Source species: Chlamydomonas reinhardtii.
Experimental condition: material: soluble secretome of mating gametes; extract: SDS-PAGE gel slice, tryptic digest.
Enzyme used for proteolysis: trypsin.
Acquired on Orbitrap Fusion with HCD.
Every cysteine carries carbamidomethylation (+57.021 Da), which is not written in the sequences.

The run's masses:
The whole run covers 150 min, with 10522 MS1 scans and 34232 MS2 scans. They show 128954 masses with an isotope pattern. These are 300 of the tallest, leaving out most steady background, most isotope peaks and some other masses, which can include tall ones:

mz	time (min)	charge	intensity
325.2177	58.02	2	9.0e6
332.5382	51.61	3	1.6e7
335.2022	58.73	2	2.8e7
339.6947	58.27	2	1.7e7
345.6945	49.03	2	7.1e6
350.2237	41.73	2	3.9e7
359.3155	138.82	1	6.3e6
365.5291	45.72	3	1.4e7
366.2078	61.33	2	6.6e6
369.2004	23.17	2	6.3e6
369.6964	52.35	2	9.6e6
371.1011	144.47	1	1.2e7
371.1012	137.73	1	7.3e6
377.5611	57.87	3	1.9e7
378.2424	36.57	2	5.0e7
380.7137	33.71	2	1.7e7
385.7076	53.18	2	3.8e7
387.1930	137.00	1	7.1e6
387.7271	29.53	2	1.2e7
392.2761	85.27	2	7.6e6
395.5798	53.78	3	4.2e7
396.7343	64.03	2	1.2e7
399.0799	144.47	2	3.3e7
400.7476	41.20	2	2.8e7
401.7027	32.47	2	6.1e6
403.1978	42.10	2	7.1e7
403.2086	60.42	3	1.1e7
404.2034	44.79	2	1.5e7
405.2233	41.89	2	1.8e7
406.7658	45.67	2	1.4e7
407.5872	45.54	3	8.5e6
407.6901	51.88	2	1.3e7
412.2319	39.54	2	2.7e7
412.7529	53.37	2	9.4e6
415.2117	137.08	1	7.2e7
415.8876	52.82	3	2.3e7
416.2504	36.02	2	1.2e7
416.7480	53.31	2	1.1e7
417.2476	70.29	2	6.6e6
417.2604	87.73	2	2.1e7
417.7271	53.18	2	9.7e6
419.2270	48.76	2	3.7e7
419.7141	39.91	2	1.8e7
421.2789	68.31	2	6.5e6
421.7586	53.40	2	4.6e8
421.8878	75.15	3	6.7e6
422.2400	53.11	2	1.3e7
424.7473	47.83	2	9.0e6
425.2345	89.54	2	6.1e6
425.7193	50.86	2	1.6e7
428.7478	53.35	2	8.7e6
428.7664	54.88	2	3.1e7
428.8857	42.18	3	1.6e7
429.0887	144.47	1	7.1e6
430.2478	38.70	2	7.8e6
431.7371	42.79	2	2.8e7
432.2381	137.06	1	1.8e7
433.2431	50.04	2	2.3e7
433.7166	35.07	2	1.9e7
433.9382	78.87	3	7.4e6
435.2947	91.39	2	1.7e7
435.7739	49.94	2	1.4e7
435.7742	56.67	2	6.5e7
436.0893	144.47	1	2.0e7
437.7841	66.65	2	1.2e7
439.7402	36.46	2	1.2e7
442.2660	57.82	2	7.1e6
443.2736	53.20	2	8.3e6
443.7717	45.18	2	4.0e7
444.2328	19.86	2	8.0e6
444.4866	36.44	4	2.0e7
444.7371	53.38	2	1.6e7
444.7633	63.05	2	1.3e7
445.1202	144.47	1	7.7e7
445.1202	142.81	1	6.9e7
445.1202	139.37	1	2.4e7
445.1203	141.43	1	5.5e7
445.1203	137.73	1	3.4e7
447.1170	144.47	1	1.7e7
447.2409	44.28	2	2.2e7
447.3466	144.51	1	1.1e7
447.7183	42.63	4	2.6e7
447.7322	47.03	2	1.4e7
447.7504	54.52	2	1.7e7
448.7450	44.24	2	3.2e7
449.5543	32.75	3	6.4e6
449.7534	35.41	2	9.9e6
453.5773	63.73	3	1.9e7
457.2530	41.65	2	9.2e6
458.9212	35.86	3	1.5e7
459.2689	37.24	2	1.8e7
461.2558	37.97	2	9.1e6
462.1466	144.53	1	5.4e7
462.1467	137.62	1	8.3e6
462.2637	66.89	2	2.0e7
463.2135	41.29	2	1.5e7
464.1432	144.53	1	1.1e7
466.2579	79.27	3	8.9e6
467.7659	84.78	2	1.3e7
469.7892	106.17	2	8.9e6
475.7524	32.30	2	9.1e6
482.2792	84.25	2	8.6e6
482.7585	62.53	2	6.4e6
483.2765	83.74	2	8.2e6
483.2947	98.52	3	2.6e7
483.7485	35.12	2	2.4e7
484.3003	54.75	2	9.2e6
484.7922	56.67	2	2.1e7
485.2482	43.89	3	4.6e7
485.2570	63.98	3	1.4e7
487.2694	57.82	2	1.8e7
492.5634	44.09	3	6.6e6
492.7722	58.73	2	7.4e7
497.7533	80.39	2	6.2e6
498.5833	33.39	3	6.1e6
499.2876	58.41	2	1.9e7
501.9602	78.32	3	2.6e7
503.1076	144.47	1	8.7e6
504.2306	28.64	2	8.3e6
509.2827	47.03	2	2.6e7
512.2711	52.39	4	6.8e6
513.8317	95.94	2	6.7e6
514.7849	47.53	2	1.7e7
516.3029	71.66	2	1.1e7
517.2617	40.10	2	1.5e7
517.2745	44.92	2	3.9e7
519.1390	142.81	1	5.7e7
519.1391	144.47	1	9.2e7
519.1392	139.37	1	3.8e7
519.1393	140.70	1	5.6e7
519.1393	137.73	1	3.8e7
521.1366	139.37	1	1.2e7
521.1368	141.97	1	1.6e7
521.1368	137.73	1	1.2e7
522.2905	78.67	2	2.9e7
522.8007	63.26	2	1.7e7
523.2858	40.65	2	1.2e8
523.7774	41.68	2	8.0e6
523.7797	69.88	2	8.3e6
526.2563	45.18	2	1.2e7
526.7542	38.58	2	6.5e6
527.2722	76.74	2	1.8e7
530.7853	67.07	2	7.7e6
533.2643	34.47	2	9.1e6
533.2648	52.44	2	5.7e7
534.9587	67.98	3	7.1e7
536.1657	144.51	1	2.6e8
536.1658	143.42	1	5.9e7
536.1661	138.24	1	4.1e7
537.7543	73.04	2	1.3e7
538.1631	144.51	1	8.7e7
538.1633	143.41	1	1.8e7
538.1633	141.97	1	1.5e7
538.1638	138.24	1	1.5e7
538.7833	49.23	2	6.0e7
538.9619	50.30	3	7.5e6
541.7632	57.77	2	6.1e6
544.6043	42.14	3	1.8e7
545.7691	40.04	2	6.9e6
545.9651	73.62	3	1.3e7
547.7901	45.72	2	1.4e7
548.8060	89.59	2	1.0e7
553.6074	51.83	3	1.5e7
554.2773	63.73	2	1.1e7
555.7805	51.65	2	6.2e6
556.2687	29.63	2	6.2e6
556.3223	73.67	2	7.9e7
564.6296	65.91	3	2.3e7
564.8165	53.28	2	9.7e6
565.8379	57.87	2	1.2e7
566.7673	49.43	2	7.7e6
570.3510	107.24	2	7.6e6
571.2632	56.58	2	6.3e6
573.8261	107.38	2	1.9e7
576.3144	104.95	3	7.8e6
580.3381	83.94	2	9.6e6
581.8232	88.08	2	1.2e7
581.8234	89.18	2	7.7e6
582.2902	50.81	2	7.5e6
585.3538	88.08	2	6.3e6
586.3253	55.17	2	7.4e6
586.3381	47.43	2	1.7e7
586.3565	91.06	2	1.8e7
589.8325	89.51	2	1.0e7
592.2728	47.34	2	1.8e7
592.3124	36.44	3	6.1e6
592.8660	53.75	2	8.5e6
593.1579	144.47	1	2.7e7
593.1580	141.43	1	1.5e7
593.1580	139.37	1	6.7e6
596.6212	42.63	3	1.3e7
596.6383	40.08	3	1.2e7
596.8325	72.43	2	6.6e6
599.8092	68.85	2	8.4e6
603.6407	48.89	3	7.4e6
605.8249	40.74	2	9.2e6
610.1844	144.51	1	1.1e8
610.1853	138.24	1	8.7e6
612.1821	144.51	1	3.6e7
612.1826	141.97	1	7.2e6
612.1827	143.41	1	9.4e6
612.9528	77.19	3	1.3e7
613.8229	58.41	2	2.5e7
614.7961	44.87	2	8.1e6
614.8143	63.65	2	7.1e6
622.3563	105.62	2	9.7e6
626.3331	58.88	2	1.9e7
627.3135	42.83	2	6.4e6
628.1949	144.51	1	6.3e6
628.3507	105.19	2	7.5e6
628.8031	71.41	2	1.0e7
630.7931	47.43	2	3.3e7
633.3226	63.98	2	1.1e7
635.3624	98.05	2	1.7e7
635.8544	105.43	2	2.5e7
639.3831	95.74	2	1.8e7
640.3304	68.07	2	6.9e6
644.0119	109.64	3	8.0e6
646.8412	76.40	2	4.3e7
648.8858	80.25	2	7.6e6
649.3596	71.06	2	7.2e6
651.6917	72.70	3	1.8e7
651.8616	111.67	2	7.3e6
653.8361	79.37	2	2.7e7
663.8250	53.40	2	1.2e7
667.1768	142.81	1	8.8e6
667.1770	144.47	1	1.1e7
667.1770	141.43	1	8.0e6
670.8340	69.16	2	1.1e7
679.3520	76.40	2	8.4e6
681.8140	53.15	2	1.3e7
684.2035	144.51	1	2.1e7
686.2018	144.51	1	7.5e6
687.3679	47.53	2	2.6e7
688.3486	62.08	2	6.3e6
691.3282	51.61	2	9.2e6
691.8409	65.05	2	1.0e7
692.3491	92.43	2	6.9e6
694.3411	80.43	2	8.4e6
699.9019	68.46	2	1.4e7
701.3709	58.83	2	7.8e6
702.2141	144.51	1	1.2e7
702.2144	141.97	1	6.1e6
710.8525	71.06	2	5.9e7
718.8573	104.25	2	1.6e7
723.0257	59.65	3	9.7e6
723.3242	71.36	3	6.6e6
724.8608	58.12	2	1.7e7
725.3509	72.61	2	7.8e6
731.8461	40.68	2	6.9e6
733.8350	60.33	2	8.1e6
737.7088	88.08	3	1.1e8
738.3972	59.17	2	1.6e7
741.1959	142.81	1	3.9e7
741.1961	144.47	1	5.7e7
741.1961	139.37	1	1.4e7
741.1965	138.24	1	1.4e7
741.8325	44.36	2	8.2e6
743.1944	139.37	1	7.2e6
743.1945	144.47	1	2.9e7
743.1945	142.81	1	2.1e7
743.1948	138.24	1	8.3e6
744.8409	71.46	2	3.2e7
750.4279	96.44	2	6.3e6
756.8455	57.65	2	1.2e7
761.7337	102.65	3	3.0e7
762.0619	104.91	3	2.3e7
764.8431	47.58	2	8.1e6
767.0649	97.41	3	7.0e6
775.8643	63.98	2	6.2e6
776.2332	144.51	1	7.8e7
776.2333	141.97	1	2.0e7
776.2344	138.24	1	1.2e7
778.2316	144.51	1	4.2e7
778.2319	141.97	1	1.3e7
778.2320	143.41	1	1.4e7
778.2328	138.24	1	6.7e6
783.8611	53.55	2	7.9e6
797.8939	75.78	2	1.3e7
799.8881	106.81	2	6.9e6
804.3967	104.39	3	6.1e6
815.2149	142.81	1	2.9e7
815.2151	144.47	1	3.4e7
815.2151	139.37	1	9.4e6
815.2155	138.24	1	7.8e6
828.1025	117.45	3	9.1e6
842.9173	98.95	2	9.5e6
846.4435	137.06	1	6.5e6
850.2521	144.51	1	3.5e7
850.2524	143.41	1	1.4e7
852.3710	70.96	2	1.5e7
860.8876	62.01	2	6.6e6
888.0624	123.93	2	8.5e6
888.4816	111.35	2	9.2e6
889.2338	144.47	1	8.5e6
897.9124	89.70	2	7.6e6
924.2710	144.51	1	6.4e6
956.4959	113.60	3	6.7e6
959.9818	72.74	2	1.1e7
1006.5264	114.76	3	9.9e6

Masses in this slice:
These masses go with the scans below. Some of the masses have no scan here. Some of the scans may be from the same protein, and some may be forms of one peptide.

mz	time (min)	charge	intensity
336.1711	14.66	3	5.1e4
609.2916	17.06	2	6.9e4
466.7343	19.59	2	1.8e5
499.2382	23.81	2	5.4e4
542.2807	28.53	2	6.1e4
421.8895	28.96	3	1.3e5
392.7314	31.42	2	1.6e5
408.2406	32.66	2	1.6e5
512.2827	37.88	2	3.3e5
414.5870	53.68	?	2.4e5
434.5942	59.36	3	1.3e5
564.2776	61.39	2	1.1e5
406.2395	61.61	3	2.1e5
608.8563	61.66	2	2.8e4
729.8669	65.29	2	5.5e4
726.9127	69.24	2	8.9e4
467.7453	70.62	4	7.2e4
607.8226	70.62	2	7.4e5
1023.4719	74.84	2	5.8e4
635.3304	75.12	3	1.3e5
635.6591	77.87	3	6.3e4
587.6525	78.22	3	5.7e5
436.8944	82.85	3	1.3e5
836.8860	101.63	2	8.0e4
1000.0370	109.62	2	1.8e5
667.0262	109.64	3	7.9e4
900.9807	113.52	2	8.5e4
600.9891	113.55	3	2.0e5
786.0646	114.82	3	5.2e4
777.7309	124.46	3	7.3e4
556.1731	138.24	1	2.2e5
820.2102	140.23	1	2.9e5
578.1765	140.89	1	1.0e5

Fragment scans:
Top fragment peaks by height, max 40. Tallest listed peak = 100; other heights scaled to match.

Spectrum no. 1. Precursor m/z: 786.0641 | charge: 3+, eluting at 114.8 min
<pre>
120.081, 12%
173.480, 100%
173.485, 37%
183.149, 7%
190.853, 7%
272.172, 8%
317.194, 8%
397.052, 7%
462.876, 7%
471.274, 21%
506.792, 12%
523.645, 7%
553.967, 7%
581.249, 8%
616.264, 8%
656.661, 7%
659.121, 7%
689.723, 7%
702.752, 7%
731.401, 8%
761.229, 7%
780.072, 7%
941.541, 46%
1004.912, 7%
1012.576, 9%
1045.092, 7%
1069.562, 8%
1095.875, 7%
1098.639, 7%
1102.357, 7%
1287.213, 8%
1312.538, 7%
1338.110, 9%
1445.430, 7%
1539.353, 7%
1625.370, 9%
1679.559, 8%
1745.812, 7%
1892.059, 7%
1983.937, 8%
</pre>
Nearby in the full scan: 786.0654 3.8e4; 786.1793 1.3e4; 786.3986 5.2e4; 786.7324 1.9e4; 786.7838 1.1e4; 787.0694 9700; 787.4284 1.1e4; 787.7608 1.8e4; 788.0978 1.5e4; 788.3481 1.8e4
Best hit: GAFEEGPDGSAAAALAPLSVLDAAR, possible, 60%
Fragment annotation: y9 = 941.541, y9++ = 471.274, y10++ = 506.792, immonium F = 120.081, y10 = 1012.576, y3 = 317.194, y7 = 731.401

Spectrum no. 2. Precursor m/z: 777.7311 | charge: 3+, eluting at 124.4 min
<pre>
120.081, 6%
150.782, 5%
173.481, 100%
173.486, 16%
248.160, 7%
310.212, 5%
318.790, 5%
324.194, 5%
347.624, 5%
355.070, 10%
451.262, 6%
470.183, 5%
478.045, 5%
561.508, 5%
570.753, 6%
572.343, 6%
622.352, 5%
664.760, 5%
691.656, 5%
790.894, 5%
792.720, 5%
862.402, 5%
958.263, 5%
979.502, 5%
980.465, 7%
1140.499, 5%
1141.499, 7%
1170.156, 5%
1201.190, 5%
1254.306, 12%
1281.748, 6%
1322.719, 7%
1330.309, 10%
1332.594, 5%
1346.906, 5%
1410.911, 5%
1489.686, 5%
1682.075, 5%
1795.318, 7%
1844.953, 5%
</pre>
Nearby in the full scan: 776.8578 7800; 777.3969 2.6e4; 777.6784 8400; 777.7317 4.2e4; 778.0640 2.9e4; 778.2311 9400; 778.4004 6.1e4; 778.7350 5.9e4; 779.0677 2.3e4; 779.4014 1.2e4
Best hit: VPVLYFLSGLTCNDENFITK isolated at M+1, probable, 90%
Fragment annotation: y8 = 980.465, y2 = 248.160, y9 13C = 1141.499, immonium F = 120.081, b5 = 572.343, y9++ = 570.753, y5 = 622.352, y9 = 1140.499

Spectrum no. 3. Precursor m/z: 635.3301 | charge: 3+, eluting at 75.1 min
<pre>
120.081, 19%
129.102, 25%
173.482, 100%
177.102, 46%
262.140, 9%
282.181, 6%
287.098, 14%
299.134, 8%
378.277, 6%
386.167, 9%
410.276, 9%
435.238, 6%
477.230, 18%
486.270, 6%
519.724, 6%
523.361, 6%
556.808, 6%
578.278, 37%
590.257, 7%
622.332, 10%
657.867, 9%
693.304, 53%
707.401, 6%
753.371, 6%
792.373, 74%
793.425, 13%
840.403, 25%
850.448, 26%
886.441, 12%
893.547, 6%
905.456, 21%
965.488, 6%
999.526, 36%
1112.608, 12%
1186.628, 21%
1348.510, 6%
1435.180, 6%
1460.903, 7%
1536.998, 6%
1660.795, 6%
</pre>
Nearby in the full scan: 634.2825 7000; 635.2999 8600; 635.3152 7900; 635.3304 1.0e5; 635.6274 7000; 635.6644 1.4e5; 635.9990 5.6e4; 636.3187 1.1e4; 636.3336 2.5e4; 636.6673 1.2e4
Best hit: GFNGDVKPAILVDTGSADK, confident, 99%
Fragment annotation: y8 = 792.373, y7 = 693.304, a2 = 177.102, y6 = 578.278, b10 = 999.526, y17++ = 850.448, y1-H2O = 129.102, y9 = 905.456, y12 = 1186.628, immonium F = 120.081, y5 = 477.230, internal NGD = 287.098, y16++ = 793.425, b11 = 1112.608, b9 = 886.441, y13++ = 657.867, internal KPAI = 410.276, internal NGDV = 386.167, y2 = 262.140, b6 = 590.257, b11++ = 556.808, internal PAI = 282.181, y14++ = 707.401

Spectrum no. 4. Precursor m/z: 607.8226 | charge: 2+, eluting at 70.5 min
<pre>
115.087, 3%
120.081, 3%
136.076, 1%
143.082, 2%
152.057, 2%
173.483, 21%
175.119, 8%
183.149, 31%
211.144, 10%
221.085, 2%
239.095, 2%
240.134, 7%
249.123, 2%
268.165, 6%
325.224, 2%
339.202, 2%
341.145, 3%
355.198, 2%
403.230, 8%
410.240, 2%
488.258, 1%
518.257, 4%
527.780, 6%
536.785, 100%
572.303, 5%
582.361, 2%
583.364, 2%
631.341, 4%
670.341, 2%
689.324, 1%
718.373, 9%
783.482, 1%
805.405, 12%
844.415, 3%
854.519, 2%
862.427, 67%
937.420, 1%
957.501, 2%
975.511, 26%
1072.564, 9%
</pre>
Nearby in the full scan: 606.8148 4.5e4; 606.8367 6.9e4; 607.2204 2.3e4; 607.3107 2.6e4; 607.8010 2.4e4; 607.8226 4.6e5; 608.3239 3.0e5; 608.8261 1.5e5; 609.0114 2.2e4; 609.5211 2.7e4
Best hit: AAPLGSSLDLDR, confident, 99%
Fragment annotation: y10++ = 536.785, y8 = 862.427, internal PL-CO = 183.149, y9 = 975.511, y7 = 805.405, internal PL = 211.144, y10 = 1072.564, y6 = 718.373, y3 = 403.230, y1 = 175.119, b3 = 240.134, y10-H2O++ = 527.780, internal PLG = 268.165, y11++ = 572.303, y4 = 518.257, y5 = 631.341, a2 = 115.087, y8-H2O = 844.415, b2 = 143.082, internal PLGS = 355.198, b5 = 410.240, internal APLG = 339.202, y9-H2O = 957.501, y9++ = 488.258

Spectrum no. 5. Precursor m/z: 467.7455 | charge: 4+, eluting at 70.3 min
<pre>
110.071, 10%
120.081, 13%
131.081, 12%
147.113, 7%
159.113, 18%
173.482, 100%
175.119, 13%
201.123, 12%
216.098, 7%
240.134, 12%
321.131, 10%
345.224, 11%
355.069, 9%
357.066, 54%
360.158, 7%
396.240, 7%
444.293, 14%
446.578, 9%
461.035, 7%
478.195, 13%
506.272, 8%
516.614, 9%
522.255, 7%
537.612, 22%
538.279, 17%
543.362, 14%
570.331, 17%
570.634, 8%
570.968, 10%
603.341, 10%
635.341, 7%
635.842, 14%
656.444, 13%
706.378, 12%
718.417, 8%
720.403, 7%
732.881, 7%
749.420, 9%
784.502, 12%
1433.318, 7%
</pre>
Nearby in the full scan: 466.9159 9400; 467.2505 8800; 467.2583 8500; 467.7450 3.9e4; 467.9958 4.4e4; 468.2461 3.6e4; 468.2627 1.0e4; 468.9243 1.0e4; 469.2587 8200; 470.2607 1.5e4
Best hit: ASVFGHSM[+15.9949]GGHGALVVGLR, confident, 99%
Fragment annotation: y16+++ = 537.612, y5 = 543.362, y4 = 444.293, y6 = 656.444, y1 = 175.119, immonium F = 120.081, y8 = 784.502, a2 = 131.081, b3-H2O = 240.134, y3 = 345.224, y17+++ 13C = 570.968, immonium H = 110.071, y13-CH4SO++ = 603.341, y17+++ = 570.634, y13++ = 635.341

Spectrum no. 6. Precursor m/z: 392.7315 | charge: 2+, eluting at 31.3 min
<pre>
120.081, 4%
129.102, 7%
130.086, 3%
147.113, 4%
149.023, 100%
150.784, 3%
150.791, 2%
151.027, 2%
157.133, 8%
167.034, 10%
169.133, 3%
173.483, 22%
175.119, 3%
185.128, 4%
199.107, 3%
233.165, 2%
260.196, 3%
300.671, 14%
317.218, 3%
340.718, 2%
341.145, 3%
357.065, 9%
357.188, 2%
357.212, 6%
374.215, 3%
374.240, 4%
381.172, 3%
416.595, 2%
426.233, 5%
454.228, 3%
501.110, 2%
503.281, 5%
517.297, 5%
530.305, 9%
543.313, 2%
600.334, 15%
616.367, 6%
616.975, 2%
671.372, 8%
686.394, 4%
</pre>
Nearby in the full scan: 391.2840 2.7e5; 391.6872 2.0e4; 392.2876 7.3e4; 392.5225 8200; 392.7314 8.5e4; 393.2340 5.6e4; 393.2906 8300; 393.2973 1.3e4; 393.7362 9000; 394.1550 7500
Best hit: LAPEGGIK, confident, 99%
Fragment annotation: y6 = 600.334, y6++ = 300.671, y7 = 671.372, a2 = 157.133, y1-H2O = 129.102, y4-NH3 = 357.212, y5 = 503.281, b2 = 185.128, y1 = 147.113, y4 = 374.240, y1-NH3 = 130.086, internal PEGG = 341.145, internal PEGGI = 454.228, y2 = 260.196, y3 = 317.218

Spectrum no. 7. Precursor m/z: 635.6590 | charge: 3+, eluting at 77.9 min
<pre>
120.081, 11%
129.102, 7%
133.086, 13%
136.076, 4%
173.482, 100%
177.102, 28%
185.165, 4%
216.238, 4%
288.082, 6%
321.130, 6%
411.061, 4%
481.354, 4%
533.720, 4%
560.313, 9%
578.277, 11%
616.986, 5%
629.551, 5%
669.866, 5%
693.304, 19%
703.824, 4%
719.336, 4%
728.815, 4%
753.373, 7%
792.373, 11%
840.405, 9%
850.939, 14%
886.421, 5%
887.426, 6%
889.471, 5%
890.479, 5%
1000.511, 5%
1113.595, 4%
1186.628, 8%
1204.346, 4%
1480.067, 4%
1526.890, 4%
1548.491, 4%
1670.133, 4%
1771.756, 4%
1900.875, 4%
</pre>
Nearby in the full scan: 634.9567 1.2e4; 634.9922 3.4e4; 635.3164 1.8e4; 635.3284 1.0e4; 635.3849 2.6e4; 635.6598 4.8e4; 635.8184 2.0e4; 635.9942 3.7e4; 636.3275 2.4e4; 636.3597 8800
Against scan 3, the neutral mass is about 0.99 Da heavier. The peaks in common include that scan's y6, y7, y8 and y12. Shifted by that mass, divided by the ion's charge: that scan's b9 to 887.426, b10 to 1000.511, b11 to 1113.595, y17++ to 850.939.
Best hit: GFN[+0.9840]GDVKPAILVDTGSADK, probable, 85%
Fragment annotation: a2 = 177.102, y7 = 693.304, y17++ = 850.939, y8 = 792.373, immonium F = 120.081, y6 = 578.277, y12 = 1186.628, y1-H2O = 129.102, b9 = 887.426, internal N[+0.9840]GD = 288.082, b10 = 1000.511, b11 = 1113.595, b7 = 719.336

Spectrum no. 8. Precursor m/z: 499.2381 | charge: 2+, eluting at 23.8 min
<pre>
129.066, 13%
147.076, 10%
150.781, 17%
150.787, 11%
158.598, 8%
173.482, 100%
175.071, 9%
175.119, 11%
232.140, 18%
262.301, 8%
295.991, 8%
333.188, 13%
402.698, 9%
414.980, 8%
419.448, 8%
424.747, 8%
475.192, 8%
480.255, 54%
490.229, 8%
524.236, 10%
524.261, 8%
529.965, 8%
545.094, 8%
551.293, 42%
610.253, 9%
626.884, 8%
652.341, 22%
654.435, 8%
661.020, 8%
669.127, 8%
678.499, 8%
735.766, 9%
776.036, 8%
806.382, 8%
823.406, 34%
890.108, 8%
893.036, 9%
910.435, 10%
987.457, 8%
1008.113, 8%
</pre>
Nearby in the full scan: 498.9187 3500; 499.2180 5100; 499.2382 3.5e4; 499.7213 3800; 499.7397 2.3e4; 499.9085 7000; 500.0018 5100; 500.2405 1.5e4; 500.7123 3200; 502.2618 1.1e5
Best hit: SSGNTAFTGR, confident, 99%
Fragment annotation: y4 = 480.255, y5 = 551.293, y8 = 823.406, y6 = 652.341, y2 = 232.140, y3 = 333.188, y1 = 175.119, a2 = 147.076, y9 = 910.435, b2 = 175.071, y8-NH3 = 806.382, precursor-H2O++ = 490.229

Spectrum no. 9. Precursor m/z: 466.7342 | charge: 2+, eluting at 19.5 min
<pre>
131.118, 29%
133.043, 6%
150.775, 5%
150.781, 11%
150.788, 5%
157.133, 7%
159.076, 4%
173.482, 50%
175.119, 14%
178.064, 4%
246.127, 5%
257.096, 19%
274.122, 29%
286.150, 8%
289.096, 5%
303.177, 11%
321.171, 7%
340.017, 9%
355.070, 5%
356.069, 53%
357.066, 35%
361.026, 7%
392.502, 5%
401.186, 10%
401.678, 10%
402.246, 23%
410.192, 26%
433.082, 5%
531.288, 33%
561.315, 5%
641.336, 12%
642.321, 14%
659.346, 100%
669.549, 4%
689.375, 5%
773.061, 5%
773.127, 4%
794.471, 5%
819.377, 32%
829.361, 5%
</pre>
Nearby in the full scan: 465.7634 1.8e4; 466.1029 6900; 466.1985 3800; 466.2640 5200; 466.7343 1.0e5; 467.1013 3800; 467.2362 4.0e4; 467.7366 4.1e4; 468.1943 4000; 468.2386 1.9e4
Best hit: LCQEVQR, confident, 99%
Fragment annotation: y5 = 659.346, y4 = 531.288, y6 = 819.377, b2 = 274.122, y6++ = 410.192, y3 = 402.246, y1 = 175.119, y5-NH3 = 642.321, y5-H2O = 641.336, y2 = 303.177, y6-H2O++ = 401.186, y6-NH3++ = 401.678, y2-NH3 = 286.150, y5-H2O++ = 321.171, immonium C(cam) = 133.043, a2 = 246.127, internal CQ = 289.096

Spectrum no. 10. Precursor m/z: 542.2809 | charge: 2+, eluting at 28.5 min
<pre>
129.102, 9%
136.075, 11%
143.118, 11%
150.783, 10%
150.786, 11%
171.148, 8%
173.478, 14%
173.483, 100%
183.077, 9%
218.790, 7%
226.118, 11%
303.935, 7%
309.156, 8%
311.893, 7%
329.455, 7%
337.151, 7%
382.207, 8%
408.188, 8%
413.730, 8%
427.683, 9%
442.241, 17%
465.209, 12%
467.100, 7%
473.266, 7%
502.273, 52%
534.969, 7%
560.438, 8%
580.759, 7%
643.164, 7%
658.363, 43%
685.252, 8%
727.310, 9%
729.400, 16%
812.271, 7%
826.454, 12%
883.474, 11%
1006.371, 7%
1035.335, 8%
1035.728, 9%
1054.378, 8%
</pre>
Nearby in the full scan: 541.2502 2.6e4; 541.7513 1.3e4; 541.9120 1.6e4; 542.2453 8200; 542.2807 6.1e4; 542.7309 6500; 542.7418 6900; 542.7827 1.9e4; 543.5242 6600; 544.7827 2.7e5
Best hit: EAGPAGVGAAGAR, probable, 90%
Fragment annotation: y6 = 502.273, y8 = 658.363, y11++ = 442.241, y9 = 729.400, y10 = 826.454, b6-H2O = 465.209, y11 = 883.474, internal AGP = 226.118, b2-H2O = 183.077, b5-H2O = 408.188, y10++ = 413.730, internal PAGVG = 382.207, b4-H2O = 337.151

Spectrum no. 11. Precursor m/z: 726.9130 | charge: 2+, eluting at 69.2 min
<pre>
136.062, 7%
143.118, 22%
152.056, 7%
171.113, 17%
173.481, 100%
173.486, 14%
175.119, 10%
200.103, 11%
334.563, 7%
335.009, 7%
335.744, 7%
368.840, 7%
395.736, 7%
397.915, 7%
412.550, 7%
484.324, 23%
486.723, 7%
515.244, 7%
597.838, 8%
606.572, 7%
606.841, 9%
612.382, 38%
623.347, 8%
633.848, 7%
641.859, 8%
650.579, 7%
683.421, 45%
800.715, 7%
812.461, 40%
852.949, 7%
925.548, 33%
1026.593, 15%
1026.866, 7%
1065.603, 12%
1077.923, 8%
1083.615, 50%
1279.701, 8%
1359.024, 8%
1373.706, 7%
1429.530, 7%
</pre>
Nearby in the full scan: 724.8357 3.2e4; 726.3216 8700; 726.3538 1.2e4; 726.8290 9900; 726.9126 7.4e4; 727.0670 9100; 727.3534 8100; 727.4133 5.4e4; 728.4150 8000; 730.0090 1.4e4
Best hit: AVAQGTLEAGAPVLR, confident, 99%
Fragment annotation: y11 = 1083.615, y7 = 683.421, y8 = 812.461, y6 = 612.382, y9 = 925.548, y4 = 484.324, a2 = 143.118, b2 = 171.113, y10 = 1026.593, y11-H2O = 1065.603, internal AQ = 200.103, y1 = 175.119, y13++ = 641.859, b7-H2O = 623.347

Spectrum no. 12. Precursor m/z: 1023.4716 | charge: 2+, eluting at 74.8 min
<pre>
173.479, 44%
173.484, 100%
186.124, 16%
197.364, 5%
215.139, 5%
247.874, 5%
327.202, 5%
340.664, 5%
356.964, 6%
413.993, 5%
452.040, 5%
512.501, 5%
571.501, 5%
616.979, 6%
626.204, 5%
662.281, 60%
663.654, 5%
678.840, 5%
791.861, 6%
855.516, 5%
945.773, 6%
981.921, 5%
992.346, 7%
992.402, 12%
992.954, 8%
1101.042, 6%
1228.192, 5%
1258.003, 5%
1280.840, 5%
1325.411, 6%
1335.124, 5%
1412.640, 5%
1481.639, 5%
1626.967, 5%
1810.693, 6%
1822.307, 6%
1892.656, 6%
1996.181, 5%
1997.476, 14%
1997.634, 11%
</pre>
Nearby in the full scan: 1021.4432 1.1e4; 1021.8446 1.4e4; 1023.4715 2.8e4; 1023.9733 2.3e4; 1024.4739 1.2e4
Best hit: NVLTDQEDQIEVPCEEK, possible, 50%
Fragment annotation: y5 = 662.281, a2 = 186.124, b3 = 327.202

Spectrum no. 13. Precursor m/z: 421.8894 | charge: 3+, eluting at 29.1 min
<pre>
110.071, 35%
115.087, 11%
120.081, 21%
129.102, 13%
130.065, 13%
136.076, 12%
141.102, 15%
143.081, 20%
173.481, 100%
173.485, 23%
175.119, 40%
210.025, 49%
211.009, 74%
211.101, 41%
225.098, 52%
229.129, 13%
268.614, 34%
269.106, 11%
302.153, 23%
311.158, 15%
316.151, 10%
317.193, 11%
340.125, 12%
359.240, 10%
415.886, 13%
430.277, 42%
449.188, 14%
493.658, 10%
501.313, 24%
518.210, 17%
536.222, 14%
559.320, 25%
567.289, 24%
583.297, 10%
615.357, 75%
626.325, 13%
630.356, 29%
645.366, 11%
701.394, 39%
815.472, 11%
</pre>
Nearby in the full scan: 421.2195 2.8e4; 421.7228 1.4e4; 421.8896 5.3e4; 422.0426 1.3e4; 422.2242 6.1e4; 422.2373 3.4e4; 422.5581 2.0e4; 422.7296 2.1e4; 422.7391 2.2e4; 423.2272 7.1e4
Best hit: HSSHSINAALAR, confident, 99%
Fragment annotation: y6 = 615.357, b2 = 225.098, y4 = 430.277, y1 = 175.119, immonium H = 110.071, b5++ = 268.614, y5 = 501.313, b5-H2O = 518.210, b4 = 449.188, b5 = 536.222, precursor-H2O+++ = 415.886, y2-NH3 = 229.129, y8 = 815.472, y3 = 359.240, b6-H2O++ = 316.151

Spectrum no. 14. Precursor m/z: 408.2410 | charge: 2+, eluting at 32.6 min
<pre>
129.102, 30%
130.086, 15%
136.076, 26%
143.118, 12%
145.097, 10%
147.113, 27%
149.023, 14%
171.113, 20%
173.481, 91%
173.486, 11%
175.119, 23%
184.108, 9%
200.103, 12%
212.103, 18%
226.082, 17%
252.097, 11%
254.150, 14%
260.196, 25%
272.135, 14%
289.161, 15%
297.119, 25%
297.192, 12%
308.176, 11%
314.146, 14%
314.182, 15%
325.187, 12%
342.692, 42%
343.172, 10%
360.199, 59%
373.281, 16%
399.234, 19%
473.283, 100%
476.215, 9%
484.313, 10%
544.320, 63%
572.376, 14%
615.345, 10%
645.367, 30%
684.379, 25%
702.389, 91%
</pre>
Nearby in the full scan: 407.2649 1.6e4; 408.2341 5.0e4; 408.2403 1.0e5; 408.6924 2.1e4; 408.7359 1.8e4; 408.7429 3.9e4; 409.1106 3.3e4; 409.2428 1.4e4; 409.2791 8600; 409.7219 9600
Best hit: LGTALANR, confident, 99%
Fragment annotation: y4 = 473.283, y7 = 702.389, y5 = 544.320, y3 = 360.199, y7-H2O++ = 342.692, y6 = 645.367, y7-H2O = 684.379, y1 = 175.119, b2 = 171.113, precursor-H2O++ = 399.234, y6-H2O++ = 314.182, y2 = 289.161, b3-H2O = 254.150, y2-NH3 = 272.135, b4-H2O = 325.187, a2 = 143.118, y3-NH3 = 343.172

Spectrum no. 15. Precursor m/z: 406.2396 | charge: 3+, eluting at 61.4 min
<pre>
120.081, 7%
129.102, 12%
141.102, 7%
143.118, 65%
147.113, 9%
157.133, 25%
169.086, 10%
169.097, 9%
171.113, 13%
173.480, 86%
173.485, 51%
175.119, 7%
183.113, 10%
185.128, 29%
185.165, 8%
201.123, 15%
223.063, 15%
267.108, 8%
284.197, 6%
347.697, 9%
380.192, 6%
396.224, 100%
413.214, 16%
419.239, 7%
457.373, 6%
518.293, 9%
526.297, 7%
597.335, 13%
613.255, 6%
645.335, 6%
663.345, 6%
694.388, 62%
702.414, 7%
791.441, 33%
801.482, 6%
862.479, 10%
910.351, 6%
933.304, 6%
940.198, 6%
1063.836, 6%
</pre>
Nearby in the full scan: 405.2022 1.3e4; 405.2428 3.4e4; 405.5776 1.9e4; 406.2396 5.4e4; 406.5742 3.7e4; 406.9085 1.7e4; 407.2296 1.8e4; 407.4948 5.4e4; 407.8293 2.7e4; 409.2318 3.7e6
Best hit: GIIAAPPALHEK, confident, 99%
Fragment annotation: y7++ = 396.224, a2 = 143.118, y6 = 694.388, y7 = 791.441, internal IA = 185.128, internal IA-CO = 157.133, y3 = 413.214, y5 = 597.335, b2 = 171.113, y1-H2O = 129.102, y8 = 862.479, y1 = 147.113, internal AP = 169.097, y6++ = 347.697, internal HE = 267.108, internal AP-CO = 141.102, y4 = 526.297, internal PALH = 419.239, b3 = 284.197, internal LHE = 380.192, internal PPALHE = 645.335

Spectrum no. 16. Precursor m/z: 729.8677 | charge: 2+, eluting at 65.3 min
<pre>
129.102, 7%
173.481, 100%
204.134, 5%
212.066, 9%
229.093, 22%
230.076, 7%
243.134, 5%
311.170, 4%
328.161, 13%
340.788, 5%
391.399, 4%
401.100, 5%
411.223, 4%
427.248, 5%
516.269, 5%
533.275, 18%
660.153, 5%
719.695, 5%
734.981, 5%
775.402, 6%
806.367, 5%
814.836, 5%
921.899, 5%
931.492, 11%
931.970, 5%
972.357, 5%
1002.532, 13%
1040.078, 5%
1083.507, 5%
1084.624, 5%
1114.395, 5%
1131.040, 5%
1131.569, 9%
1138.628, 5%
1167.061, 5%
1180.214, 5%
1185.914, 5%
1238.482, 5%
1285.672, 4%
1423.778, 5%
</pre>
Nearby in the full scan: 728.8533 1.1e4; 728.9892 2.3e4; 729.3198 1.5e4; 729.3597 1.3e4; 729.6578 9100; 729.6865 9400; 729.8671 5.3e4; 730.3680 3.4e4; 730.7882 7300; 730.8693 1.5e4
Best hit: NNVEAGVLEPAMSK, probable, 90%
Fragment annotation: b2 = 229.093, y5 = 533.275, b3 = 328.161, y10 = 1002.532, y9 = 931.492, b2-NH3 = 212.066, y11 = 1131.569, y1-H2O = 129.102, y7 = 775.402, internal LEPA = 411.223

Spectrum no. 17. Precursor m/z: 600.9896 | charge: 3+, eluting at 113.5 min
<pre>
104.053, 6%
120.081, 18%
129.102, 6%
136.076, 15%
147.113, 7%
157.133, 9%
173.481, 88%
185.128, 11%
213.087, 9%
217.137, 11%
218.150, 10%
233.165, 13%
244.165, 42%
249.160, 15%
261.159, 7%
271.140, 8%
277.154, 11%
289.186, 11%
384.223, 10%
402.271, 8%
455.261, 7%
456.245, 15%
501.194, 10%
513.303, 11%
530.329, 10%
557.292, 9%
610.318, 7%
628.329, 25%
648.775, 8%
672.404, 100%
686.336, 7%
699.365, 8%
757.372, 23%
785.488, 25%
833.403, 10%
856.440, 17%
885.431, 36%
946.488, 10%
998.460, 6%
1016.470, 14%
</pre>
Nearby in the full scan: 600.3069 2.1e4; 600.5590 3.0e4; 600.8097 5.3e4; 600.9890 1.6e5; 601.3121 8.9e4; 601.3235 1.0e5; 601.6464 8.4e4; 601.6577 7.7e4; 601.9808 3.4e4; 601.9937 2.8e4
Best hit: IATVQDAADMIAAQIAAK, confident, 99%
Fragment annotation: y7 = 672.404, b9 = 885.431, y8 = 785.488, b6 = 628.329, b10 = 1016.470, b5 = 513.303, y3 = 289.186, b2 = 185.128, y5 = 530.329, internal IAAQ = 384.223, y2 = 218.150, a2 = 157.133, y4 = 402.271, b7 = 699.365, internal AAQ = 271.140, b6-H2O = 610.318, y1 = 147.113, immonium M = 104.053, b10-H2O = 998.460, y1-H2O = 129.102
Probably mixed in: IGDSLAEFLVEATPDPK (3+, m/z 601.31): y2 = 244.165, y4 = 456.245, b6 = 557.292, b7 = 686.336, y7 = 757.372, b8 = 833.403, y8 = 856.440, b9 = 946.488

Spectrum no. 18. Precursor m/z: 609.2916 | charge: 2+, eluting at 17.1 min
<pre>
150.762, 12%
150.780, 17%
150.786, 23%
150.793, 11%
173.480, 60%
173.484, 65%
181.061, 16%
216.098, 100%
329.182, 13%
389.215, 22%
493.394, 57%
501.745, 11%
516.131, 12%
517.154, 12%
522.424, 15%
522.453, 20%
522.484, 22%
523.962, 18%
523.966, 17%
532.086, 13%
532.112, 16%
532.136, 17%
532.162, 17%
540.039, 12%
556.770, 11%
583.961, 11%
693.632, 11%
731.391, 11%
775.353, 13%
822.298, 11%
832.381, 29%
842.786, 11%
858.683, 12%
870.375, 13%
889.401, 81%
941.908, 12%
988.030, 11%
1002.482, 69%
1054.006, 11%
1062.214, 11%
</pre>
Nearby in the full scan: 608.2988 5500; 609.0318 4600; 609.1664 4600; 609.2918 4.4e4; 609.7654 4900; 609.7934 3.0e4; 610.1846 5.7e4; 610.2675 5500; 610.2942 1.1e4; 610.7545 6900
Best hit: SQIGGGEAEGQGK, probable, 90%
Fragment annotation: b2 = 216.098, y10 = 889.401, y11 = 1002.482, y9 = 832.381, y4 = 389.215, b3 = 329.182, y8 = 775.353, y11++ = 501.745, y12-H2O++ = 556.770

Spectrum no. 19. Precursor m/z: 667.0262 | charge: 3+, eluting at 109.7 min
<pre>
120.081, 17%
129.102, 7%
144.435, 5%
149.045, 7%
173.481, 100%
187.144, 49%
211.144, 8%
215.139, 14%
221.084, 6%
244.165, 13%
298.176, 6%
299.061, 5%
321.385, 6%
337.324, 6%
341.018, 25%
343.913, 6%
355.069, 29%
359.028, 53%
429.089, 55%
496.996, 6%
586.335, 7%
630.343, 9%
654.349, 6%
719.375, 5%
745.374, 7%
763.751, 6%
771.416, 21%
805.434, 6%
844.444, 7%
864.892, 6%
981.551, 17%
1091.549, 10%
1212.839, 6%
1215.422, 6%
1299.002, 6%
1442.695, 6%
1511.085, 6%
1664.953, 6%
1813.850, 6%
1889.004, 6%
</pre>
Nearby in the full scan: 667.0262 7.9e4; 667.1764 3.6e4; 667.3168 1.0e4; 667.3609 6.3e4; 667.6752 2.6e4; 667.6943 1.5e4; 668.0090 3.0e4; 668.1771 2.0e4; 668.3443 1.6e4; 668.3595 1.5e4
Best hit: TISAFSPISNPINAPWGVK, possible, 60%
Fragment annotation: a2 = 187.144, y7 = 771.416, y9 = 981.551, immonium F = 120.081, b2 = 215.139, y5 = 586.335, y1-H2O = 129.102, internal SPI = 298.176, y15-NH3++ = 805.434

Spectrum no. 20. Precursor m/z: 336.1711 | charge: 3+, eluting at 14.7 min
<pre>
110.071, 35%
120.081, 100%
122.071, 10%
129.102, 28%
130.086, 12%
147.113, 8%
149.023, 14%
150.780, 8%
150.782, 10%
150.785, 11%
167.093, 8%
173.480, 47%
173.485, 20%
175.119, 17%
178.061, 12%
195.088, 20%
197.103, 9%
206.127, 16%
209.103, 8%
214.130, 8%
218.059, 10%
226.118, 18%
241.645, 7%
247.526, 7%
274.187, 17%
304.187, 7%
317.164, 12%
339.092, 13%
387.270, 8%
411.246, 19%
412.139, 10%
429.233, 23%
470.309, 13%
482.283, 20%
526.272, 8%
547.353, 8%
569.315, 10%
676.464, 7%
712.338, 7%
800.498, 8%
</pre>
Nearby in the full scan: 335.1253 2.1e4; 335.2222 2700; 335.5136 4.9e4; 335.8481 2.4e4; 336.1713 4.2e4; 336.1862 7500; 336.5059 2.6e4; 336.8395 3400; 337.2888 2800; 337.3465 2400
Best hit: GHCGIAHVR, confident, 99%
Fragment annotation: immonium H = 110.071, b2 = 195.088, y4 = 482.283, y3 = 411.246, y1 = 175.119, y2 = 274.187, y3++ = 206.127, b3++ = 178.061, y8+++ = 317.164, b4 = 412.139, a2 = 167.093, y4++ = 241.645

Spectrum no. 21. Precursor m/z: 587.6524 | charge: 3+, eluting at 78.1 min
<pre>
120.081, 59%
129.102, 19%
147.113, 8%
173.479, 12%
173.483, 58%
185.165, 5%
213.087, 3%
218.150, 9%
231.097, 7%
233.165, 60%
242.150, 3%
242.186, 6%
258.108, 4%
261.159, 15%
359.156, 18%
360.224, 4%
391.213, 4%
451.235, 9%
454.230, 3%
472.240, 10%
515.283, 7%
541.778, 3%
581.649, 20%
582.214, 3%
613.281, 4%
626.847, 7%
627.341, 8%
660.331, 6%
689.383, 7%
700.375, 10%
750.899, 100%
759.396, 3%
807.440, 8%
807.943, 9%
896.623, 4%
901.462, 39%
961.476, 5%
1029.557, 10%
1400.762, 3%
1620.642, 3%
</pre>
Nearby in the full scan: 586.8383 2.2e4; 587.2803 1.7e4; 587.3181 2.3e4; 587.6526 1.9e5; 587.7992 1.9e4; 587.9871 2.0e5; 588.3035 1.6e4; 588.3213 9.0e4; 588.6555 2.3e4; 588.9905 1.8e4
Best hit: FLTEQLKPDSLEAAAK, confident, 99%
Fragment annotation: y14++ = 750.899, a2 = 233.165, immonium F = 120.081, y9 = 901.462, precursor-H2O+++ = 581.649, y1-H2O = 129.102, internal TEQ = 359.156, b2 = 261.159, y10 = 1029.557, y13++ = 700.375, y5-NH3 = 472.240, y9++ = 451.235, y15++ 13C = 807.943, y2 = 218.150, y1 = 147.113, y15++ = 807.440, y12-NH3++ = 627.341, internal TE = 231.097, y12-H2O++ = 626.847, y10++ = 515.283, y7 = 689.383, internal LK = 242.186, y4 = 360.224, internal PDSLEA = 613.281, internal EQ = 258.108, internal PD = 213.087, internal QL = 242.150

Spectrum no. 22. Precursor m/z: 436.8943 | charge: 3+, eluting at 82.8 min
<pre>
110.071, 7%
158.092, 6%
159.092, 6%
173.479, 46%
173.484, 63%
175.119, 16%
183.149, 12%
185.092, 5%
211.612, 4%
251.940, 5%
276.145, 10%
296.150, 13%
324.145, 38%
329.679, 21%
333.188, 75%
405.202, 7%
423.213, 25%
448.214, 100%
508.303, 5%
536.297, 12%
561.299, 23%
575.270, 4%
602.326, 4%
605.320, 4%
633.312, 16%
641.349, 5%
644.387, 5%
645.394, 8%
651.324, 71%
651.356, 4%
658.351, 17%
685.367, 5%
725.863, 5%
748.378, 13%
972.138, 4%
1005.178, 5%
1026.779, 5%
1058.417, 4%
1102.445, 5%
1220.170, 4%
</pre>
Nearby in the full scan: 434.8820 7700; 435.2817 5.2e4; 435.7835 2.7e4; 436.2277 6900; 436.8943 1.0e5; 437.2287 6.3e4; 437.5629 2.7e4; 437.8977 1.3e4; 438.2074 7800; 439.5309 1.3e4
Best hit: HWVLDPIDGTR, confident, 99%
Fragment annotation: y4 = 448.214, y3 = 333.188, b5 = 651.324, b2 = 324.145, b3 = 423.213, y5 = 561.299, y6++ = 329.679, y6 = 658.351, b5-H2O = 633.312, y1 = 175.119, a2 = 296.150, b6 = 748.378, b4 = 536.297, immonium H = 110.071, b3-H2O = 405.202, immonium W = 159.092, y1-NH3 = 158.092, a4 = 508.303

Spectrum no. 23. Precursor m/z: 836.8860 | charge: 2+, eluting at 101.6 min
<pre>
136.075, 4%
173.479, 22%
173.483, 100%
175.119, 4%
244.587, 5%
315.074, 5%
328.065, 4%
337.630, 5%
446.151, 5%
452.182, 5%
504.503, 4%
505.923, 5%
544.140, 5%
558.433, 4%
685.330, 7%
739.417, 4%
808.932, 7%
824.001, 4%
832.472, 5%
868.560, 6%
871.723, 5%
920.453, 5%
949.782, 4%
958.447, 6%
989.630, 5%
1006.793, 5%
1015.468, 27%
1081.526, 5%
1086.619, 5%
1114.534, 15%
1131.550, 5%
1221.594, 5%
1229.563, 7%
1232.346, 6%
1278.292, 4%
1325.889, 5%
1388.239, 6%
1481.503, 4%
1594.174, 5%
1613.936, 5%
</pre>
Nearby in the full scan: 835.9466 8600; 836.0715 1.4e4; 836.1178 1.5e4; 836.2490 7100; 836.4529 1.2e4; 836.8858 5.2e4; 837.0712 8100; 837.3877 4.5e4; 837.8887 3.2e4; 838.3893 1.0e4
Best hit: LSGDADVGCLFFSER, probable, 90%
Fragment annotation: y8 = 1015.468, y9 = 1114.534, y5 = 685.330, y10 = 1229.563, y7 = 958.447, y1 = 175.119

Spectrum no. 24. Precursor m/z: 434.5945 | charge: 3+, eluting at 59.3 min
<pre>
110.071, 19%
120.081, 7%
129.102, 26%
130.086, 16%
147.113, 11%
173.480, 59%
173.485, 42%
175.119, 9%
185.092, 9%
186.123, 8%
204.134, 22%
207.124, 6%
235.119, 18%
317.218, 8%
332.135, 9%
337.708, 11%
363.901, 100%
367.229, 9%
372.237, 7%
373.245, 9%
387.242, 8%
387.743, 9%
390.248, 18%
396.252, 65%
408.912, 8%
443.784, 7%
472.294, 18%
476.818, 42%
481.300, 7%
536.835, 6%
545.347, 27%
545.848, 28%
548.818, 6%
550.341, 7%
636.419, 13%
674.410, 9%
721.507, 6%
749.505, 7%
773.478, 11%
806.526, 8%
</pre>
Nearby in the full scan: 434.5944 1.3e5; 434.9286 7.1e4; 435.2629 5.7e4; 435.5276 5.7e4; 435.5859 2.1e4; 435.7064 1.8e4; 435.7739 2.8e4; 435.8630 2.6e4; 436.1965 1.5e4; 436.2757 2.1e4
Best hit: DPHGIRPLVLGK, probable, 90%
Fragment annotation: y10+++ = 363.901, y11+++ = 396.252, y9++ = 476.818, y10++ 13C = 545.848, y10++ = 545.347, y1-H2O = 129.102, y2 = 204.134, immonium H = 110.071, y1-NH3 = 130.086, y1 = 147.113, a2 = 185.092, b3-H2O = 332.135, y2-H2O = 186.123, y3 = 317.218, y10-NH3++ = 536.835

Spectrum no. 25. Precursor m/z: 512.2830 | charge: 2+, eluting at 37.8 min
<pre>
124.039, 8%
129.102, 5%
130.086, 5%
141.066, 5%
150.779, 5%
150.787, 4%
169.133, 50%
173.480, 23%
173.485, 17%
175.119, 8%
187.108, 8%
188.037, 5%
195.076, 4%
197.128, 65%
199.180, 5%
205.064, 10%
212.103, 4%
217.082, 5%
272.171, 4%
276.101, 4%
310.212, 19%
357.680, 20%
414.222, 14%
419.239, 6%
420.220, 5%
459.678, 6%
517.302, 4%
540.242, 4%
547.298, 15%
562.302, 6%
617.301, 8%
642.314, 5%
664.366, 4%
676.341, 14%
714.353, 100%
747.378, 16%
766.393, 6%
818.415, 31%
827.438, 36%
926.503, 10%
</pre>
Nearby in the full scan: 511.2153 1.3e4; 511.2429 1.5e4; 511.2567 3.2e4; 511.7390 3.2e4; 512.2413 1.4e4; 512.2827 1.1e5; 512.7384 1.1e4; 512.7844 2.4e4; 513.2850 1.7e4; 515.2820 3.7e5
Best hit: unidentified

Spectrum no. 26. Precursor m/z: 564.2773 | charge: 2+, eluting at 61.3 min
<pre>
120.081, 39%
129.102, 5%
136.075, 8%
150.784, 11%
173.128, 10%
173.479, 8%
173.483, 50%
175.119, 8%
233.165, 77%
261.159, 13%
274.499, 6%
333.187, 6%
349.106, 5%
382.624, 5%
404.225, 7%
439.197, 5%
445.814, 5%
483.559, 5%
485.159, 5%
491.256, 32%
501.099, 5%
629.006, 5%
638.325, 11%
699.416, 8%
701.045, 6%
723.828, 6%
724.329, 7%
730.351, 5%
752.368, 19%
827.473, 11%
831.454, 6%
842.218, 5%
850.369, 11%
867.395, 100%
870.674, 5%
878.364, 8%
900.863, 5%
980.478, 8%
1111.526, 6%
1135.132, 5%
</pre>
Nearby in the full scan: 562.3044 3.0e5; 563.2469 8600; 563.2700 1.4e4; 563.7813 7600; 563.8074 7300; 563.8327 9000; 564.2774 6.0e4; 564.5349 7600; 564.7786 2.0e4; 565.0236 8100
Best hit: FIDNFSAGTR, confident, 99%
Fragment annotation: y8 = 867.395, a2 = 233.165, immonium F = 120.081, y5 = 491.256, y7 = 752.368, b2 = 261.159, y6 = 638.325, y8-NH3 = 850.369, y1 = 175.119, y9 = 980.478, b6 = 724.329, y4 = 404.225, y3 = 333.187

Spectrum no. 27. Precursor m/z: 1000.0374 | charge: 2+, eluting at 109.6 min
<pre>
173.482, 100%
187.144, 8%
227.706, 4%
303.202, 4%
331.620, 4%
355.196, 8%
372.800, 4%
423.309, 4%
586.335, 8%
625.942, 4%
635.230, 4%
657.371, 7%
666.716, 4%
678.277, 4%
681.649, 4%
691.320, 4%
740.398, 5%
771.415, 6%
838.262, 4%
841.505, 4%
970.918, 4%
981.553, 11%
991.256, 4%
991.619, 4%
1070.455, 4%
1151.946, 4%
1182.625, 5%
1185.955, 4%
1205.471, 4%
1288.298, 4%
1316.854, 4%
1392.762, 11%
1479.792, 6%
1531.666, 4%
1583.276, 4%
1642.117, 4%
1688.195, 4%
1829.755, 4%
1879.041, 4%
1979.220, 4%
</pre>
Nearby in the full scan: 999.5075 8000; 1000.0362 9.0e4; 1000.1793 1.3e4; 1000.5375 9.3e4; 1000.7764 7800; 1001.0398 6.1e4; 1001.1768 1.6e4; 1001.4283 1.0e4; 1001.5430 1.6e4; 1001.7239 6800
Best hit: TISAFSPISNPINAPWGVK, probable, 90%
Fragment annotation: y9 = 981.553, y13 = 1392.762, b4-H2O = 355.196, a2 = 187.144, y5 = 586.335, y6 = 657.371, y14 = 1479.792, y7 = 771.415, y14++ = 740.398, y11 = 1182.625, y3 = 303.202

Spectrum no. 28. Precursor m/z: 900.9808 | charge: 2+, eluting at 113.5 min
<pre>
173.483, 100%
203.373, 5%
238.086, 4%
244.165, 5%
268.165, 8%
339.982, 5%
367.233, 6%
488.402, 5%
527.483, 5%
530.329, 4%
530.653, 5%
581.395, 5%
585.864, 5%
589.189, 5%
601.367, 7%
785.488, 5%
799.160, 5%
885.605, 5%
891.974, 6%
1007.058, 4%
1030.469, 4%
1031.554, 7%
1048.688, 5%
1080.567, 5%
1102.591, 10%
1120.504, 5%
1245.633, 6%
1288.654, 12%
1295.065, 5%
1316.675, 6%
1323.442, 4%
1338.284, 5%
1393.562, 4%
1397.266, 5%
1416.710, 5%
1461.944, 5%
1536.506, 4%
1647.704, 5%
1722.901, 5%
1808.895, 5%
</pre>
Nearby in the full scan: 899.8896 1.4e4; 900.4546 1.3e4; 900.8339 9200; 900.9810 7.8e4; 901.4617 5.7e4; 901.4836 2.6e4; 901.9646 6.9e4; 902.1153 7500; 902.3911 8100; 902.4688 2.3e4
Best hit: IATVQDAADMIAAQIAAK, probable, 90%
Fragment annotation: y13 = 1288.654, y11 = 1102.591, b3-H2O = 268.165, y10 = 1031.554, y6 = 601.367, b4-H2O = 367.233, precursor-H2O++ = 891.974, y8 = 785.488, y14 = 1416.710, y5 = 530.329

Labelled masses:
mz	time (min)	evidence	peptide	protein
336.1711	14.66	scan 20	GHCGIAHVR	amidophosphoribosyltransferase (A0A2K3DSL4)
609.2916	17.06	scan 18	SQIGGGEAEGQGK	GPN-loop GTPase (A0A2K3DN25)
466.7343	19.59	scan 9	LCQEVQR	3'(2'),5'-bisphosphate nucleotidase (A8HQG9)
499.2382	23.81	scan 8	SSGNTAFTGR	DNA/pantothenate metabolism flavoprotein C-terminal domain-containing protein (A0A2K3E7V2)
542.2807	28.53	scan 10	EAGPAGVGAAGAR	GPN-loop GTPase (A0A2K3DN25)
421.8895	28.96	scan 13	HSSHSINAALAR	3'(2'),5'-bisphosphate nucleotidase (A8HQG9)
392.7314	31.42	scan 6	LAPEGGIK	T-complex protein 1 subunit alpha (A8IIP9)
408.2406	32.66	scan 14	LGTALANR	amidophosphoribosyltransferase (A0A2K3DSL4)
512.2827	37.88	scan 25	unknown	-
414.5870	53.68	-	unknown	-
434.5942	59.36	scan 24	DPHGIRPLVLGK	amidophosphoribosyltransferase (A0A2K3DSL4)
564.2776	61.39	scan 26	FIDNFSAGTR	DNA/pantothenate metabolism flavoprotein C-terminal domain-containing protein (A0A2K3E7V2)
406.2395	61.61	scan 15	GIIAAPPALHEK	3'(2'),5'-bisphosphate nucleotidase (A8HQG9)
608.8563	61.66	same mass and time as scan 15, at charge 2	GIIAAPPALHEK	3'(2'),5'-bisphosphate nucleotidase (A8HQG9)
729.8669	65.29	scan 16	NNVEAGVLEPAMSK	T-complex protein 1 subunit alpha (A8IIP9)
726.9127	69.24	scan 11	AVAQGTLEAGAPVLR	Uncharacterized protein (A0A2K3DWU0)
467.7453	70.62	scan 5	ASVFGHSM[+15.9949]GGHGALVVGLR	S-formylglutathione hydrolase (A0A2K3DW83)
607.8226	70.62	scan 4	AAPLGSSLDLDR	S-formylglutathione hydrolase (A0A2K3DW83)
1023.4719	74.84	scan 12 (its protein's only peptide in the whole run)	NVLTDQEDQIEVPCEEK (uncertain)	Cytochrome b5 domain-containing protein 1 (A0A2K3DCN8), if the peptide is right (rests on one peptide)
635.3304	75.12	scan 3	GFNGDVKPAILVDTGSADK	S-formylglutathione hydrolase (A0A2K3DW83)
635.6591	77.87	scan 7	GFN[+0.9840]GDVKPAILVDTGSADK	S-formylglutathione hydrolase (A0A2K3DW83)
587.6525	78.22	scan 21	FLTEQLKPDSLEAAAK	S-formylglutathione hydrolase (A0A2K3DW83)
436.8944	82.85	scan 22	HWVLDPIDGTR	3'(2'),5'-bisphosphate nucleotidase (A8HQG9)
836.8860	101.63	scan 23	LSGDADVGCLFFSER	3'(2'),5'-bisphosphate nucleotidase (A8HQG9)
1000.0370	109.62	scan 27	TISAFSPISNPINAPWGVK	S-formylglutathione hydrolase (A0A2K3DW83)
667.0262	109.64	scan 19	TISAFSPISNPINAPWGVK (uncertain)	S-formylglutathione hydrolase (A0A2K3DW83), if the peptide is right
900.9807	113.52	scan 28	IATVQDAADMIAAQIAAK	Acyl carrier protein (Q6UKY5)
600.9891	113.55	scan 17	IATVQDAADMIAAQIAAK	Acyl carrier protein (Q6UKY5)
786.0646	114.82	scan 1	GAFEEGPDGSAAAALAPLSVLDAAR (uncertain)	Uncharacterized protein (A0A2K3DWU0), if the peptide is right
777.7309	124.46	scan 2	VPVLYFLSGLTCNDENFITK isolated at M+1	S-formylglutathione hydrolase (A0A2K3DW83)
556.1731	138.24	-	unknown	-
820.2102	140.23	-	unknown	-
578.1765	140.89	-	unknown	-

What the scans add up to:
- Scans 2, 3, 4, 5, 7, 21 and 27: 6 peptides of S-formylglutathione hydrolase (CHLRE_03g158800v5, A0A2K3DW83). These scans cover residues 48-67, 142-172, 179-197 and 221-255 of its 294 residues. Scan 19 may belong here too.
- Scans 6 and 16: 2 peptides of T-complex protein 1 subunit alpha (CHLRE_10g439100v5, A8IIP9). These scans cover residues 235-242 and 506-519 of its 551 residues.
- Scans 8 and 26: 2 peptides of DNA/pantothenate metabolism flavoprotein C-terminal domain-containing protein (CHLRE_01g048050v5, A0A2K3E7V2). These scans cover residues 45-54 and 82-91 of its 385 residues.
- Scans 9, 13, 15, 22 and 23: 5 peptides of 3'(2'),5'-bisphosphate nucleotidase (CHLRE_01g030250v5, A8HQG9). These scans cover residues 14-20, 122-132, 180-194, 235-246 and 324-335 of its 347 residues.
- Scans 10 and 18: 2 peptides of GPN-loop GTPase (CHLRE_06g267150v5, A0A2K3DN25). These scans cover residues 311-323 and 326-338 of its 357 residues.
- Scans 14, 20 and 24: 3 peptides of amidophosphoribosyltransferase (CHLRE_05g234638v5, A0A2K3DSL4). These scans cover residues 146-154, 277-288 and 370-377 of its 598 residues.